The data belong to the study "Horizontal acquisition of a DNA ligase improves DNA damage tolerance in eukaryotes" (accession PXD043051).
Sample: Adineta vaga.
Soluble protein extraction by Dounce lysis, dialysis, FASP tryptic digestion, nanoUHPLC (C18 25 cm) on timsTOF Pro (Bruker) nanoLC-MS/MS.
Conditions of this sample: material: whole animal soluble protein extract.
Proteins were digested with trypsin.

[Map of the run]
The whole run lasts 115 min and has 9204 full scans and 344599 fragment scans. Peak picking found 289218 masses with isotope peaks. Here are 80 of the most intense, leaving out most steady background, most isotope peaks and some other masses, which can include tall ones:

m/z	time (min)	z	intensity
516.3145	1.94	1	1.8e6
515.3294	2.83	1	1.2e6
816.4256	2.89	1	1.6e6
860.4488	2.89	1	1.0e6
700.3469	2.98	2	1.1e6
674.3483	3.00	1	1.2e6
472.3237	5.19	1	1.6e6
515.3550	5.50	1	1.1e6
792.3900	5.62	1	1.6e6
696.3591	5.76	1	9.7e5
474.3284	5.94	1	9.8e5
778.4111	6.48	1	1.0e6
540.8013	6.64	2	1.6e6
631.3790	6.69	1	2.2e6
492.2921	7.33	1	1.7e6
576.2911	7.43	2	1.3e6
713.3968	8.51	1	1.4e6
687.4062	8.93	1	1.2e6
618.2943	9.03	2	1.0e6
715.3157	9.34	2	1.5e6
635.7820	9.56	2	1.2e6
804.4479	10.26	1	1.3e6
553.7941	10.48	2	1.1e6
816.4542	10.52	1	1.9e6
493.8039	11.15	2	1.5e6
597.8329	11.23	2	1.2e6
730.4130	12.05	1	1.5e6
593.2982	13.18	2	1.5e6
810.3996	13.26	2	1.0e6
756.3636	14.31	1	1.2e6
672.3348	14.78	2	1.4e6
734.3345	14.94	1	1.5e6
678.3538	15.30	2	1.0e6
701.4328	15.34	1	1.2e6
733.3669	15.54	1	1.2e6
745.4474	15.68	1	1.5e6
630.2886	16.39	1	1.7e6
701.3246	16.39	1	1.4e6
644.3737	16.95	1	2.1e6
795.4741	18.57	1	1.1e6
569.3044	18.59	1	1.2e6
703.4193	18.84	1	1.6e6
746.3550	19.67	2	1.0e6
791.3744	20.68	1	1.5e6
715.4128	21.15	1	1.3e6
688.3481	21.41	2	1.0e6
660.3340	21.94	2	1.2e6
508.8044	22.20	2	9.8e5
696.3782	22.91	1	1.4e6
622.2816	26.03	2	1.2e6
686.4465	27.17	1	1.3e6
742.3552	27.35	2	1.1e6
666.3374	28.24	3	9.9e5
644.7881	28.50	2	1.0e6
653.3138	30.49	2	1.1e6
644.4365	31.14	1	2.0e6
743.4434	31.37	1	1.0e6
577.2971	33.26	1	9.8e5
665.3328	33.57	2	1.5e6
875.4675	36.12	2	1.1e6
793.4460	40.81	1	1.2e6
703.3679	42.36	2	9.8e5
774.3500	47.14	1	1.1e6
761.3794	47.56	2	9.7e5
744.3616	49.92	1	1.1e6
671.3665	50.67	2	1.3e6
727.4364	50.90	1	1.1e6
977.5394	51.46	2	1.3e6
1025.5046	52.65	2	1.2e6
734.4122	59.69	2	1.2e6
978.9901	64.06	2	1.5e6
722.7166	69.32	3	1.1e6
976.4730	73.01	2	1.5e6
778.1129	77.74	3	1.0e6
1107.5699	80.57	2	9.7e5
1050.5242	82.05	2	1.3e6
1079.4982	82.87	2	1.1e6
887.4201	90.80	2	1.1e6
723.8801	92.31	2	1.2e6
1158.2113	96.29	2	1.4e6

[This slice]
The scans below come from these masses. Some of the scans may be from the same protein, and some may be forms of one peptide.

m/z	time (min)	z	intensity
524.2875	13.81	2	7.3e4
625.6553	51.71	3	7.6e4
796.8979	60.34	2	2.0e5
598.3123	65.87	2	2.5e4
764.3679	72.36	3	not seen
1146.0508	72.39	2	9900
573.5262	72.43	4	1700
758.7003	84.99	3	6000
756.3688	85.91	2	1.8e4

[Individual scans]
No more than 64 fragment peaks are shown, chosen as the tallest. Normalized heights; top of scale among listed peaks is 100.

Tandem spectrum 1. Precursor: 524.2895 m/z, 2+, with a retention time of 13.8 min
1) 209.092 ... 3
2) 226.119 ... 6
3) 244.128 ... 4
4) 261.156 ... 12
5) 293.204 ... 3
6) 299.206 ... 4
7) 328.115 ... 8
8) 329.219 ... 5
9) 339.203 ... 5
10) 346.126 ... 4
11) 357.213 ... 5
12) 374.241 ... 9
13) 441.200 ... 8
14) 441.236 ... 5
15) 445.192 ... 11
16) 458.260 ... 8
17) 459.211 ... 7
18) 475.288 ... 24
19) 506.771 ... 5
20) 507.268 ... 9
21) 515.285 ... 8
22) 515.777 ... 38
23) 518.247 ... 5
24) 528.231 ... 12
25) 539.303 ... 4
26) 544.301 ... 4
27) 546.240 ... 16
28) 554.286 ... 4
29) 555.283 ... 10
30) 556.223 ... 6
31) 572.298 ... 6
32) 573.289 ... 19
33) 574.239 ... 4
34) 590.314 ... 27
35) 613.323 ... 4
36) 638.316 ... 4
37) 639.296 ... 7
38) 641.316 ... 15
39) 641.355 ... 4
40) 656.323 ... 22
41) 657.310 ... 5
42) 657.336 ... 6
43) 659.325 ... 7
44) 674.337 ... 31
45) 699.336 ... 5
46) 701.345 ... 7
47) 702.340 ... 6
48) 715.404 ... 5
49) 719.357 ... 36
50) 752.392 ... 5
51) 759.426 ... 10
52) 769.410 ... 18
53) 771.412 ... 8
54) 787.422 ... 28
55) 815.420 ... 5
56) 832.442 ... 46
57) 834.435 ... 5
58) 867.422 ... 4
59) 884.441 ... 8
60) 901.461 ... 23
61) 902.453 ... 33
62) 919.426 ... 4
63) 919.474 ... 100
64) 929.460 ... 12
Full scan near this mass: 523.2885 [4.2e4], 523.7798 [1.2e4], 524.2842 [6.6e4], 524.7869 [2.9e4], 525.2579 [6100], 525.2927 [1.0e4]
Fragment ions:
  244.13 y2-NH3
  261.16 y2
  328.12 internal EDT-H2O
  329.22 b3
  346.13 internal EDT
  357.21 y3-NH3
  374.24 y3
  441.24 b4-NH3
  445.19 internal SLED
  458.26 b4
  459.21 internal LEDT
  475.29 y4
  515.29 prec-H2O 2+
  515.78 prec-NH3 2+
  555.28 b5-H2O
  573.29 b5
  590.31 y5
  656.32 b6-H2O
  657.31 b6-NH3
  674.34 b6
  701.35 y6-H2O
  719.36 y6
  759.43 a7
  769.41 b7-H2O
  787.42 b7
  815.42 y7-NH3
  832.44 y7
  884.44 b8-NH3
  901.46 b8
  902.45 y8-NH3
  919.47 y8
Interpretation: KSLEDTLNK 99%
From: ATP synthase-coupling factor 6, mitochondrial (EDS130_LOCUS5223, A0A813TBP0, Adineta ricciae)

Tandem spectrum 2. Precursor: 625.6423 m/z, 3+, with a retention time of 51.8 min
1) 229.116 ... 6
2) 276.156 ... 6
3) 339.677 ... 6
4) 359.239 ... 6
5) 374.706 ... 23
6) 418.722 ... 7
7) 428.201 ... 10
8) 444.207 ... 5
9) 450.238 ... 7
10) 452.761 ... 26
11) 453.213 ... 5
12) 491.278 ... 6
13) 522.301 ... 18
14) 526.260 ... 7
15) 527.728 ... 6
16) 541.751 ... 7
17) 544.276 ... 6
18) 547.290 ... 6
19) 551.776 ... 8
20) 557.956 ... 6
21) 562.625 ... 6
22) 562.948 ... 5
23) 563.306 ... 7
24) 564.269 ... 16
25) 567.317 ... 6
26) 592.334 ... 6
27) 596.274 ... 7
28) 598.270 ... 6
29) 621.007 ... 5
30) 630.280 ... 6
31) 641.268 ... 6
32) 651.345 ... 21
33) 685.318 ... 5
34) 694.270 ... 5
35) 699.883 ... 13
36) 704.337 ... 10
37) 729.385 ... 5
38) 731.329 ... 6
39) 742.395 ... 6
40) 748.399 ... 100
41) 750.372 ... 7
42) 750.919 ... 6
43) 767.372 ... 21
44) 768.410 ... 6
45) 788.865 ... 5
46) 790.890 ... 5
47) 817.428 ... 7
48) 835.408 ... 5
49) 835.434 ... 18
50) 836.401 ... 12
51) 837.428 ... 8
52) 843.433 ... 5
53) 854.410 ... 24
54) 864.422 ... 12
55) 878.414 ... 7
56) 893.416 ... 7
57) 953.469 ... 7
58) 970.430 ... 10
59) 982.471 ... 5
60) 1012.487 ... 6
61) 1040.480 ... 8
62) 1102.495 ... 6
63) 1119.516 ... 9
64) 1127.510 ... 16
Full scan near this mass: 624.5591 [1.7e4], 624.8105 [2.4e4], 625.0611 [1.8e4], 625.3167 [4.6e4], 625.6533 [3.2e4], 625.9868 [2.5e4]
Fragment ions:
  359.24 y3
  374.71 y6 2+
  450.24 b4
  522.30 y4
  547.29 b5
  564.27 b10 2+
  651.35 y5
  704.34 y12-H2O 2+
  748.40 y6
  767.37 b7
  817.43 y7-H2O
  835.43 y7
  836.40 b8-H2O
  854.41 b8
  1012.49 a9
  1040.48 b9
  1127.51 b10
Interpretation: KYTGPYGSWSPEYLAR 99%
From: ATP synthase-coupling factor 6, mitochondrial (EDS130_LOCUS5223, A0A813TBP0, Adineta ricciae)

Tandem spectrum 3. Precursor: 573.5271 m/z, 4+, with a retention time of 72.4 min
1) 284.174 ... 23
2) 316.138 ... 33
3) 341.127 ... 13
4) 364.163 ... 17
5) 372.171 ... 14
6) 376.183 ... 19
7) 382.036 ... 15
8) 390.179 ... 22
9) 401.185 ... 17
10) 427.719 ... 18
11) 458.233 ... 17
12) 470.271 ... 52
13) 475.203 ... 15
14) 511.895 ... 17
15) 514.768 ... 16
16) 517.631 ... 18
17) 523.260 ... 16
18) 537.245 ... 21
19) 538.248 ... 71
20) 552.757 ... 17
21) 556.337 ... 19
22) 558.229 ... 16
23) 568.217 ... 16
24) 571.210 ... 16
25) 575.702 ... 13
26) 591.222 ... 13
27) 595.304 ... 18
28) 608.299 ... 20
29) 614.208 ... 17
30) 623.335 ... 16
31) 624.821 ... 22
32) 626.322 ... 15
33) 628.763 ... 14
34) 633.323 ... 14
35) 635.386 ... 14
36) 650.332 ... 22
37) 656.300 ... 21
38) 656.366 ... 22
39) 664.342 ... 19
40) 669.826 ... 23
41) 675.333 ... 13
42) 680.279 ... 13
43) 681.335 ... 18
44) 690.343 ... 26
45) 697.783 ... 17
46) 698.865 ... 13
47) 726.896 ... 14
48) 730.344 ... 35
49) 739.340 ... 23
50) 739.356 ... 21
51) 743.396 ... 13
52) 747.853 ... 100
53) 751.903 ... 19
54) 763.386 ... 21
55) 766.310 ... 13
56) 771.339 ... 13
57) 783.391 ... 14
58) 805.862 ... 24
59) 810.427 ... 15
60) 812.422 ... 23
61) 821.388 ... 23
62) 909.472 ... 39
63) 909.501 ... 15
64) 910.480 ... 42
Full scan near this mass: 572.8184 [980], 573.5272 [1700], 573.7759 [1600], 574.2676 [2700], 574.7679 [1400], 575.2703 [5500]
Fragment ions:
  284.17 y2
  372.17 b3-H2O
  390.18 b3
  470.27 y4
  514.77 y9-H2O 2+
  537.25 b4
  624.82 y11 2+
  650.33 b5
  681.34 y6-H2O
  690.34 y12 2+
  739.34 y13-NH3 2+
  747.85 y13 2+
  812.42 y7
  821.39 y14 2+
  909.47 y8
  910.48 y8 iso1
Interpretation: QNFFLFDMTTHPLNDSVHK 99%
From: Golgi phosphoprotein 3 (EDS130_LOCUS18660, A0A814M739, Adineta ricciae)

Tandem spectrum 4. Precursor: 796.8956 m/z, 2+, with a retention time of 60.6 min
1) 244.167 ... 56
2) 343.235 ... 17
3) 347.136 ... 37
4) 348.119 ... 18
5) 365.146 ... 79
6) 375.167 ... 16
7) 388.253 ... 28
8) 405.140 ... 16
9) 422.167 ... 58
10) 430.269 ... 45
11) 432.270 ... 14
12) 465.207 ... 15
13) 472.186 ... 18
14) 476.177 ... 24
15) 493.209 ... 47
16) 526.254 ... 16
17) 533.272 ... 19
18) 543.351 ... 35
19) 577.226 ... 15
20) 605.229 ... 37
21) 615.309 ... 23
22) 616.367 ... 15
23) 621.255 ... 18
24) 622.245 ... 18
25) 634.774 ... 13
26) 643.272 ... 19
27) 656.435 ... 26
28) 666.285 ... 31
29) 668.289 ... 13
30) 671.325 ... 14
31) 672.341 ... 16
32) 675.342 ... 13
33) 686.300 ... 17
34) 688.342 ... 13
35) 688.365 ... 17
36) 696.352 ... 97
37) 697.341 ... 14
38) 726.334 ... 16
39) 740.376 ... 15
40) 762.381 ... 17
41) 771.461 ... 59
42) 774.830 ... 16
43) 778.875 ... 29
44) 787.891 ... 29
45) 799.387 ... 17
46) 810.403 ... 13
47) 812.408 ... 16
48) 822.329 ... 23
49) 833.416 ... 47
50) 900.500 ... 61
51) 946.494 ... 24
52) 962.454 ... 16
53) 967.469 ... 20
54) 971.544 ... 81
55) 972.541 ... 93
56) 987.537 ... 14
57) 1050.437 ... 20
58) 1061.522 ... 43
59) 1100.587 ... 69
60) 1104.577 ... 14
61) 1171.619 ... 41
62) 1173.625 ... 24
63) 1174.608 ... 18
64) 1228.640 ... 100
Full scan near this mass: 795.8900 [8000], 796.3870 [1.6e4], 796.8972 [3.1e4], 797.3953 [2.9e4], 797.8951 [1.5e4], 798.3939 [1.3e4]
Fragment ions:
  244.17 y2
  343.24 y3
  430.27 y4
  543.35 y5
  656.44 y6
  771.46 y7
  787.89 prec-H2O 2+
  822.33 b8
  900.50 y8
  987.54 y9
  1050.44 b10
Interpretation: NAYGAESEDLLSVPK 99%
From: ATP synthase-coupling factor 6, mitochondrial (EDS130_LOCUS5223, A0A813TBP0, Adineta ricciae)

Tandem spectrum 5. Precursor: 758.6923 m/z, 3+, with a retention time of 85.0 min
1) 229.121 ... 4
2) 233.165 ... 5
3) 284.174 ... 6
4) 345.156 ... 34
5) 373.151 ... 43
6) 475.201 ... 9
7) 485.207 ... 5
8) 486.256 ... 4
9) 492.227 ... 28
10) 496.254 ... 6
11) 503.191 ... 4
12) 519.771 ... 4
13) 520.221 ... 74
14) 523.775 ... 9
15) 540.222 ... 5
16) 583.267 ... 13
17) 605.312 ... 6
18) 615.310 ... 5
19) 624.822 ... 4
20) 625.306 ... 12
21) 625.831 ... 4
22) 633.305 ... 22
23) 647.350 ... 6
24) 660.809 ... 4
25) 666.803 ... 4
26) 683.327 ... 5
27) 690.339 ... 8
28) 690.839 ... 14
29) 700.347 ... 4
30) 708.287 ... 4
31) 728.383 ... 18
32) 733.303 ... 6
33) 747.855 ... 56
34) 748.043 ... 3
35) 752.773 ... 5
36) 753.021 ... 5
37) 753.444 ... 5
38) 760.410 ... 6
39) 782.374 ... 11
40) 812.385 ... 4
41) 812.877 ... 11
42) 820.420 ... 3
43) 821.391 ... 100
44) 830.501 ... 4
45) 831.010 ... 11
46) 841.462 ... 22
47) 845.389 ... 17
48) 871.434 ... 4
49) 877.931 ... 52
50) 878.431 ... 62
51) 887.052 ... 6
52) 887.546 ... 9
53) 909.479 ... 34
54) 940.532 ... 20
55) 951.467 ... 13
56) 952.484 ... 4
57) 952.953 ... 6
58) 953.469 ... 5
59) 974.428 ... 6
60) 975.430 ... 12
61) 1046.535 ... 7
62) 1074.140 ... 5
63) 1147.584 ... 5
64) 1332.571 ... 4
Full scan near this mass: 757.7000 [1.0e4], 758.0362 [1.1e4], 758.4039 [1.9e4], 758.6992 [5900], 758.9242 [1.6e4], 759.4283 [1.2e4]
Against scan 3, this peptide measures about 17.02 Da lighter. The peaks in common include that scan's y2, y8, y11 2+, y12 2+, y13 2+ and y14 2+. Shifted by that mass: scan 3's b3 to 373.15, b4 to 520.22, b5 to 633.31.
Fragment ions:
  284.17 y2
  345.16 a3
  373.15 b3
  492.23 a4
  503.19 b4-NH3
  520.22 b4
  523.78 y9 2+
  605.31 a5
  624.82 y11 2+
  633.31 b5
  690.34 y12 2+
  747.86 y13 2+
  753.02 prec-NH3 3+
  812.39 y14-H2O 2+
  812.88 y14-NH3 2+
  821.39 y14 2+
  845.39 b14 2+
  877.93 y15 2+
  878.43 y15 2+ iso1
  909.48 y8
  951.47 y16 2+
  1046.54 y9
  1147.58 y10
Interpretation: (pyro)-QNFFLFDMTTHPLNDSVHK 99%
From: Golgi phosphoprotein 3 (EDS130_LOCUS18660, A0A814M739, Adineta ricciae)

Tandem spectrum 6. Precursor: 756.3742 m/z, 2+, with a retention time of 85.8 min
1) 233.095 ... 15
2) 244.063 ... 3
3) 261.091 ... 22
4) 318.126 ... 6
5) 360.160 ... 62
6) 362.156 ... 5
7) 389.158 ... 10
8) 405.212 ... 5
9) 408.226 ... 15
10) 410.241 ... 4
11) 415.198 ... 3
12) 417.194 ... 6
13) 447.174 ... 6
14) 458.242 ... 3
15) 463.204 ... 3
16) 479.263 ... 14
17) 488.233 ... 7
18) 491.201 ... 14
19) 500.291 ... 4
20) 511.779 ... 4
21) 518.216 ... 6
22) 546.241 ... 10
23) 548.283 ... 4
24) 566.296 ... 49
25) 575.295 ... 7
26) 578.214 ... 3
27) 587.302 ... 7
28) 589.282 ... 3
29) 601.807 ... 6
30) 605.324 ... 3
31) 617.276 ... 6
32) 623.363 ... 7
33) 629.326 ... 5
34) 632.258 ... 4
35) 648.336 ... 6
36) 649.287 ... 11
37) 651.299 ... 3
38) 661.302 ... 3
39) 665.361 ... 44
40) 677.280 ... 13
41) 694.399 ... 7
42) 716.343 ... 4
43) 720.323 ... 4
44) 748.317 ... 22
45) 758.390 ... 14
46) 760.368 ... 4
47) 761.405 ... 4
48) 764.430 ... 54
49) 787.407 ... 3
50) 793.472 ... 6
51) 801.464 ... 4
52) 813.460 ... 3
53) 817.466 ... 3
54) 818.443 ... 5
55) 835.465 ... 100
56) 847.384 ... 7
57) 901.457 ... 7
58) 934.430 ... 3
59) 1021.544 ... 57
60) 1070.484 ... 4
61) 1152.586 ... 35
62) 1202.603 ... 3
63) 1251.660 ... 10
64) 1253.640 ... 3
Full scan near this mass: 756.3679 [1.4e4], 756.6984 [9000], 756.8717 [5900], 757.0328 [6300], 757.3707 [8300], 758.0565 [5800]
Fragment ions:
  233.10 a2
  261.09 b2
  318.13 internal MW
  360.16 b3
  405.21 internal VSAF
  408.23 y3
  417.19 internal VMW
  463.20 a4
  479.26 y4
  488.23 internal VMWA
  491.20 b4
  546.24 internal EVMW
  548.28 y5-H2O
  566.30 y5
  648.34 y6-NH3
  649.29 a5
  665.36 y6
  677.28 b5
  720.32 a6
  748.32 b6
  764.43 y7
  817.47 y8-H2O
  818.44 y8-NH3
  835.47 y8
  847.38 b7
  1021.54 y9
  1152.59 y10
  1251.66 y11
Interpretation: MEVMWAVVSAFNK 99%
From: Golgi phosphoprotein 3 (EDS130_LOCUS18660, A0A814M739, Adineta ricciae)

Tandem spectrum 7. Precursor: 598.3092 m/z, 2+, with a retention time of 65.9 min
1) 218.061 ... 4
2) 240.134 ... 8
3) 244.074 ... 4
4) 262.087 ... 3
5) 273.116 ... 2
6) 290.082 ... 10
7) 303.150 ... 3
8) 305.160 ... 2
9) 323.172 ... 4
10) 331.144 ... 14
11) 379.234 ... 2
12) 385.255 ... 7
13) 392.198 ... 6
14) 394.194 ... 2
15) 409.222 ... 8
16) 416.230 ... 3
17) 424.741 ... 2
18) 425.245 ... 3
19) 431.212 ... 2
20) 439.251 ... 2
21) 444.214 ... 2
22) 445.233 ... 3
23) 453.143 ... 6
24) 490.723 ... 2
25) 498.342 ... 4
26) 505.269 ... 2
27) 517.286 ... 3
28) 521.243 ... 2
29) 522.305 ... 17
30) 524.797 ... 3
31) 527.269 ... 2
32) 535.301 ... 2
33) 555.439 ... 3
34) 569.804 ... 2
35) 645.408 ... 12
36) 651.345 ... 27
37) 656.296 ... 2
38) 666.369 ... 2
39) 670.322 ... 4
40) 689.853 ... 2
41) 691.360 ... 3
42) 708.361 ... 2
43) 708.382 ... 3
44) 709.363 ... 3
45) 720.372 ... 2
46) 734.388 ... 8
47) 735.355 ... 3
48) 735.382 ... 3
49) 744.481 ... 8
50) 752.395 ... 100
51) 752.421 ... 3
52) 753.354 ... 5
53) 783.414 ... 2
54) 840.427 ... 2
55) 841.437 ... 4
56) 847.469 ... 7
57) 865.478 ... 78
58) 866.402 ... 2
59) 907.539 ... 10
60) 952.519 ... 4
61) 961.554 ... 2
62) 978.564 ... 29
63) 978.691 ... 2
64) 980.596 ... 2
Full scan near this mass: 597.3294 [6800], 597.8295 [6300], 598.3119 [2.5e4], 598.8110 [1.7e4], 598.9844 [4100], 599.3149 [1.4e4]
Fragment ions:
  218.06 b2
  303.15 a3
  305.16 y2-NH3
  331.14 b3
  392.20 y3-NH3
  409.22 y3
  431.21 internal TELS
  522.31 y4
  527.27 b5-H2O
  569.80 y9 2+
  651.35 y5
  734.39 y6-H2O
  752.40 y6
  847.47 y7-H2O
  865.48 y7
  978.56 y8
Interpretation: GC(cam)ILTELSFR 99%
From: Golgi phosphoprotein 3 (EDS130_LOCUS18660, A0A814M739, Adineta ricciae)
Another precursor seems to contribute: C(cam)EYVFIPLR, charge 2, m/z 598.81; its peaks: b2 290.08, y3 385.26, b3 453.14, y4 498.34, y5 645.41, y6 744.48, y7 907.54

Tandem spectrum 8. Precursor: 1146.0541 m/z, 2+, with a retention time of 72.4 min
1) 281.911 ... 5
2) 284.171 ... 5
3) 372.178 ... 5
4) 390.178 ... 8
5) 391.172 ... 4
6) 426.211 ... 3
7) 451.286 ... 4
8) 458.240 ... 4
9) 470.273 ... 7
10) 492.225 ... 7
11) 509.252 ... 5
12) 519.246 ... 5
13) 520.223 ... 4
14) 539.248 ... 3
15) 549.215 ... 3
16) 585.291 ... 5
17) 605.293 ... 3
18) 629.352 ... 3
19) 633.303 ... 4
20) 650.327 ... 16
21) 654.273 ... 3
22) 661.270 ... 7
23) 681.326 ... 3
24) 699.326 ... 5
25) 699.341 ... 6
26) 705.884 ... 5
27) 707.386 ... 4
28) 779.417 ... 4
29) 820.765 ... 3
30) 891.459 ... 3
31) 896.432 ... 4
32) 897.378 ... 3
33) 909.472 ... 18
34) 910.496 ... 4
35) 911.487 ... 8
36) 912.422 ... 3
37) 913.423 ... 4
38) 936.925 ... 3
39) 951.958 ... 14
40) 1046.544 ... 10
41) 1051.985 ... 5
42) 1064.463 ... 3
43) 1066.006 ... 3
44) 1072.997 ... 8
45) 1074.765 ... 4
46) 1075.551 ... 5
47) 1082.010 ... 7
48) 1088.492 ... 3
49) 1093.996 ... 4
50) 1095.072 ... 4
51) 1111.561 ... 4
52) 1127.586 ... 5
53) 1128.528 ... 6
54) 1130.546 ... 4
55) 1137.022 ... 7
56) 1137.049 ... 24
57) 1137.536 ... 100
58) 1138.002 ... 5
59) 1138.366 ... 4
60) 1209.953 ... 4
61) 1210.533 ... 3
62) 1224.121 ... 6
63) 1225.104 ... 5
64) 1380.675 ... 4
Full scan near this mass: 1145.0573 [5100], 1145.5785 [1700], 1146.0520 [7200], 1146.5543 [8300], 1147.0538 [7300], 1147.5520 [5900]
Same neutral mass as scan 3, in a different charge state and at about the same time. Shared peaks include that scan's b3, b5, y2, y4 and y8.
Fragment ions:
  284.17 y2
  390.18 b3
  470.27 y4
  520.22 b4-NH3
  585.29 y5
  633.30 b5-NH3
  650.33 b5
  681.33 y6-H2O
  699.34 y6
  891.46 y8-H2O
  909.47 y8
  912.42 b7
  1046.54 y9
  1064.46 b18-NH3 2+
  1073.00 b18 2+
  1082.01 y18 2+
  1130.55 y10-NH3
  1137.05 prec-H2O 2+
  1137.54 prec-NH3 2+
Interpretation: QNFFLFDMTTHPLNDSVHK 99%
From: Golgi phosphoprotein 3 (EDS130_LOCUS18660, A0A814M739, Adineta ricciae)

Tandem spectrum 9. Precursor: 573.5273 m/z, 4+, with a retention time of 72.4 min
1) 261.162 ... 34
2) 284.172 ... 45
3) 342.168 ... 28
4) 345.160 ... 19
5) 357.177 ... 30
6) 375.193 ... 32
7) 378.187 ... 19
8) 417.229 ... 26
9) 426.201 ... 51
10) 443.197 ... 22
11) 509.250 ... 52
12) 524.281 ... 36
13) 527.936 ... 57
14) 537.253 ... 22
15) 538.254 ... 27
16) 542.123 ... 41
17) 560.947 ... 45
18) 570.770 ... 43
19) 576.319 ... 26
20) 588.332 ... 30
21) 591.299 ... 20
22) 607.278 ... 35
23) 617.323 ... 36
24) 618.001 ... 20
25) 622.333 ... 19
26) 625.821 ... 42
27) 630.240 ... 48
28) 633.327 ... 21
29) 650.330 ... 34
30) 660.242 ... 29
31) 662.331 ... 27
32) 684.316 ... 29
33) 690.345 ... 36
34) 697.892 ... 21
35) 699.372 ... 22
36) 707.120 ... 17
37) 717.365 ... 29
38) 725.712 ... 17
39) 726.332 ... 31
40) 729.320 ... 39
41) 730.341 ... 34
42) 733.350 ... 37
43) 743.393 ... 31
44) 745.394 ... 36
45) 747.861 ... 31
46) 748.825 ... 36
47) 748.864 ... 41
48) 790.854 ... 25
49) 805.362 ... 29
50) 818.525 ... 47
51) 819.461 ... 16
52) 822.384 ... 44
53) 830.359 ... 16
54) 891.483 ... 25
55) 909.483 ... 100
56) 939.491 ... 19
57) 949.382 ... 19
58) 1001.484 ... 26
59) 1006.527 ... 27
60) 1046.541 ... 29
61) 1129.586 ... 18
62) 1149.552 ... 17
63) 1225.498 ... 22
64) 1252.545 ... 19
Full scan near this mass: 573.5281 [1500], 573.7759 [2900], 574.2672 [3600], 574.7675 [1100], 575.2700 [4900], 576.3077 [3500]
Same precursor as scan 3 and at about the same time. Shared peaks include that scan's b4, b5, y2, y8, y12 2+ and y13 2+.
Fragment ions:
  284.17 y2
  509.25 a4
  537.25 b4
  650.33 b5
  690.35 y12 2+
  747.86 y13 2+
  891.48 y8-H2O
  909.48 y8
  1046.54 y9
  1129.59 y10-H2O
Interpretation: QNFFLFDMTTHPLNDSVHK 90%
From: Golgi phosphoprotein 3 (EDS130_LOCUS18660, A0A814M739, Adineta ricciae)

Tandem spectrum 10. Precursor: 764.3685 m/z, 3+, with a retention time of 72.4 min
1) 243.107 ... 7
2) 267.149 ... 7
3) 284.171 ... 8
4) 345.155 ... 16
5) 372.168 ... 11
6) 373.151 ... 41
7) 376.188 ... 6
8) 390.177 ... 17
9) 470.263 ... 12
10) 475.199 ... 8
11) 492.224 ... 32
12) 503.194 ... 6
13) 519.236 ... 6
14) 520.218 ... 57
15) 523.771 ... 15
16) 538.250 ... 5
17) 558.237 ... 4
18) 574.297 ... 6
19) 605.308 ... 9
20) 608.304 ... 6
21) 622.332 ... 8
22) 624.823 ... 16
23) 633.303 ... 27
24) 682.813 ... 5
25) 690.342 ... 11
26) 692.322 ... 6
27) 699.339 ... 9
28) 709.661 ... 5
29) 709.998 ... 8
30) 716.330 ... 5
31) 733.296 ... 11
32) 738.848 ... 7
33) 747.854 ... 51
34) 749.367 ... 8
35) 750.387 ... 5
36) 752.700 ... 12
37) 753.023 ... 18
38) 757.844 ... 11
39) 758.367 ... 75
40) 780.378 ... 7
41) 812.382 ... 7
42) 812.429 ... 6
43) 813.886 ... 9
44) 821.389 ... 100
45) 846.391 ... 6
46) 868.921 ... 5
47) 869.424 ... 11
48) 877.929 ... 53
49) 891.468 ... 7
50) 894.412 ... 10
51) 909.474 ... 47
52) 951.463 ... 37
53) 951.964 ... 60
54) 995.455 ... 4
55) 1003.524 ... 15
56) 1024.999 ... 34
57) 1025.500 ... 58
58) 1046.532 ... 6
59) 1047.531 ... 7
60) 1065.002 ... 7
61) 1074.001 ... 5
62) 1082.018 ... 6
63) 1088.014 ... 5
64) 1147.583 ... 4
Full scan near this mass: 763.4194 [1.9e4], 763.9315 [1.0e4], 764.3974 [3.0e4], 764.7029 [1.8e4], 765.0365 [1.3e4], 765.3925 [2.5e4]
Same neutral mass as scan 9, at another charge and at about the same time. The peaks in common include scan 9's y2, y8, y9, y12 2+ and y13 2+.
Fragment ions:
  243.11 b2
  267.15 y2-NH3
  284.17 y2
  372.17 b3-H2O
  373.15 b3-NH3
  376.19 internal LFD
  390.18 b3
  470.26 y4
  519.24 b4-H2O
  520.22 b4-NH3
  523.77 y9 2+
  574.30 y10 2+
  624.82 y11 2+
  633.30 b5-NH3
  682.81 b11-H2O 2+
  690.34 y12 2+
  699.34 y6
  738.85 y13-H2O 2+
  747.85 y13 2+
  758.37 prec-H2O 3+
  780.38 b6-NH3
  812.38 y14-H2O 2+
  812.43 y7
  821.39 y14 2+
  868.92 y15-H2O 2+
  869.42 y15-NH3 2+
  877.93 y15 2+
  891.47 y8-H2O
  894.41 b7-H2O
  909.47 y8
  951.46 y16 2+
  951.96 y16 2+ iso1
  995.46 b17-H2O 2+
  1025.00 y17 2+
  1025.50 y17 2+ iso1
  1046.53 y9
  1047.53 y9 iso1
  1082.02 y18 2+
  1147.58 y10
Interpretation: QNFFLFDMTTHPLNDSVHK 99%
From: Golgi phosphoprotein 3 (EDS130_LOCUS18660, A0A814M739, Adineta ricciae)

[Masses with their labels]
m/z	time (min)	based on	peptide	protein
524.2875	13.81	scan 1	KSLEDTLNK	ATP synthase-coupling factor 6, mitochondrial (A0A813TBP0)
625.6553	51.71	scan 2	KYTGPYGSWSPEYLAR	ATP synthase-coupling factor 6, mitochondrial (A0A813TBP0)
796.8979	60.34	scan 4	NAYGAESEDLLSVPK	ATP synthase-coupling factor 6, mitochondrial (A0A813TBP0)
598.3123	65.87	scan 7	GC(cam)ILTELSFR	Golgi phosphoprotein 3 (A0A814M739)
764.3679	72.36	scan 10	QNFFLFDMTTHPLNDSVHK	Golgi phosphoprotein 3 (A0A814M739)
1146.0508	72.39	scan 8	QNFFLFDMTTHPLNDSVHK	Golgi phosphoprotein 3 (A0A814M739)
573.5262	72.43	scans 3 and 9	QNFFLFDMTTHPLNDSVHK	Golgi phosphoprotein 3 (A0A814M739)
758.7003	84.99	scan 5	(pyro)-QNFFLFDMTTHPLNDSVHK	Golgi phosphoprotein 3 (A0A814M739)
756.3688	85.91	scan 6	MEVMWAVVSAFNK	Golgi phosphoprotein 3 (A0A814M739)

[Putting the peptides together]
- Scans 1, 2 and 4: 3 peptides of ATP synthase-coupling factor 6, mitochondrial (EDS130_LOCUS5223, A0A813TBP0, Adineta ricciae). These scans cover residues 100-108, 111-125 and 158-173 of its 195 residues.
- Scans 3, 5, 6, 7, 8, 9 and 10: 3 peptides of Golgi phosphoprotein 3 (EDS130_LOCUS18660, A0A814M739, Adineta ricciae). These scans cover residues 87-96, 188-206 and 283-295 of its 295 residues.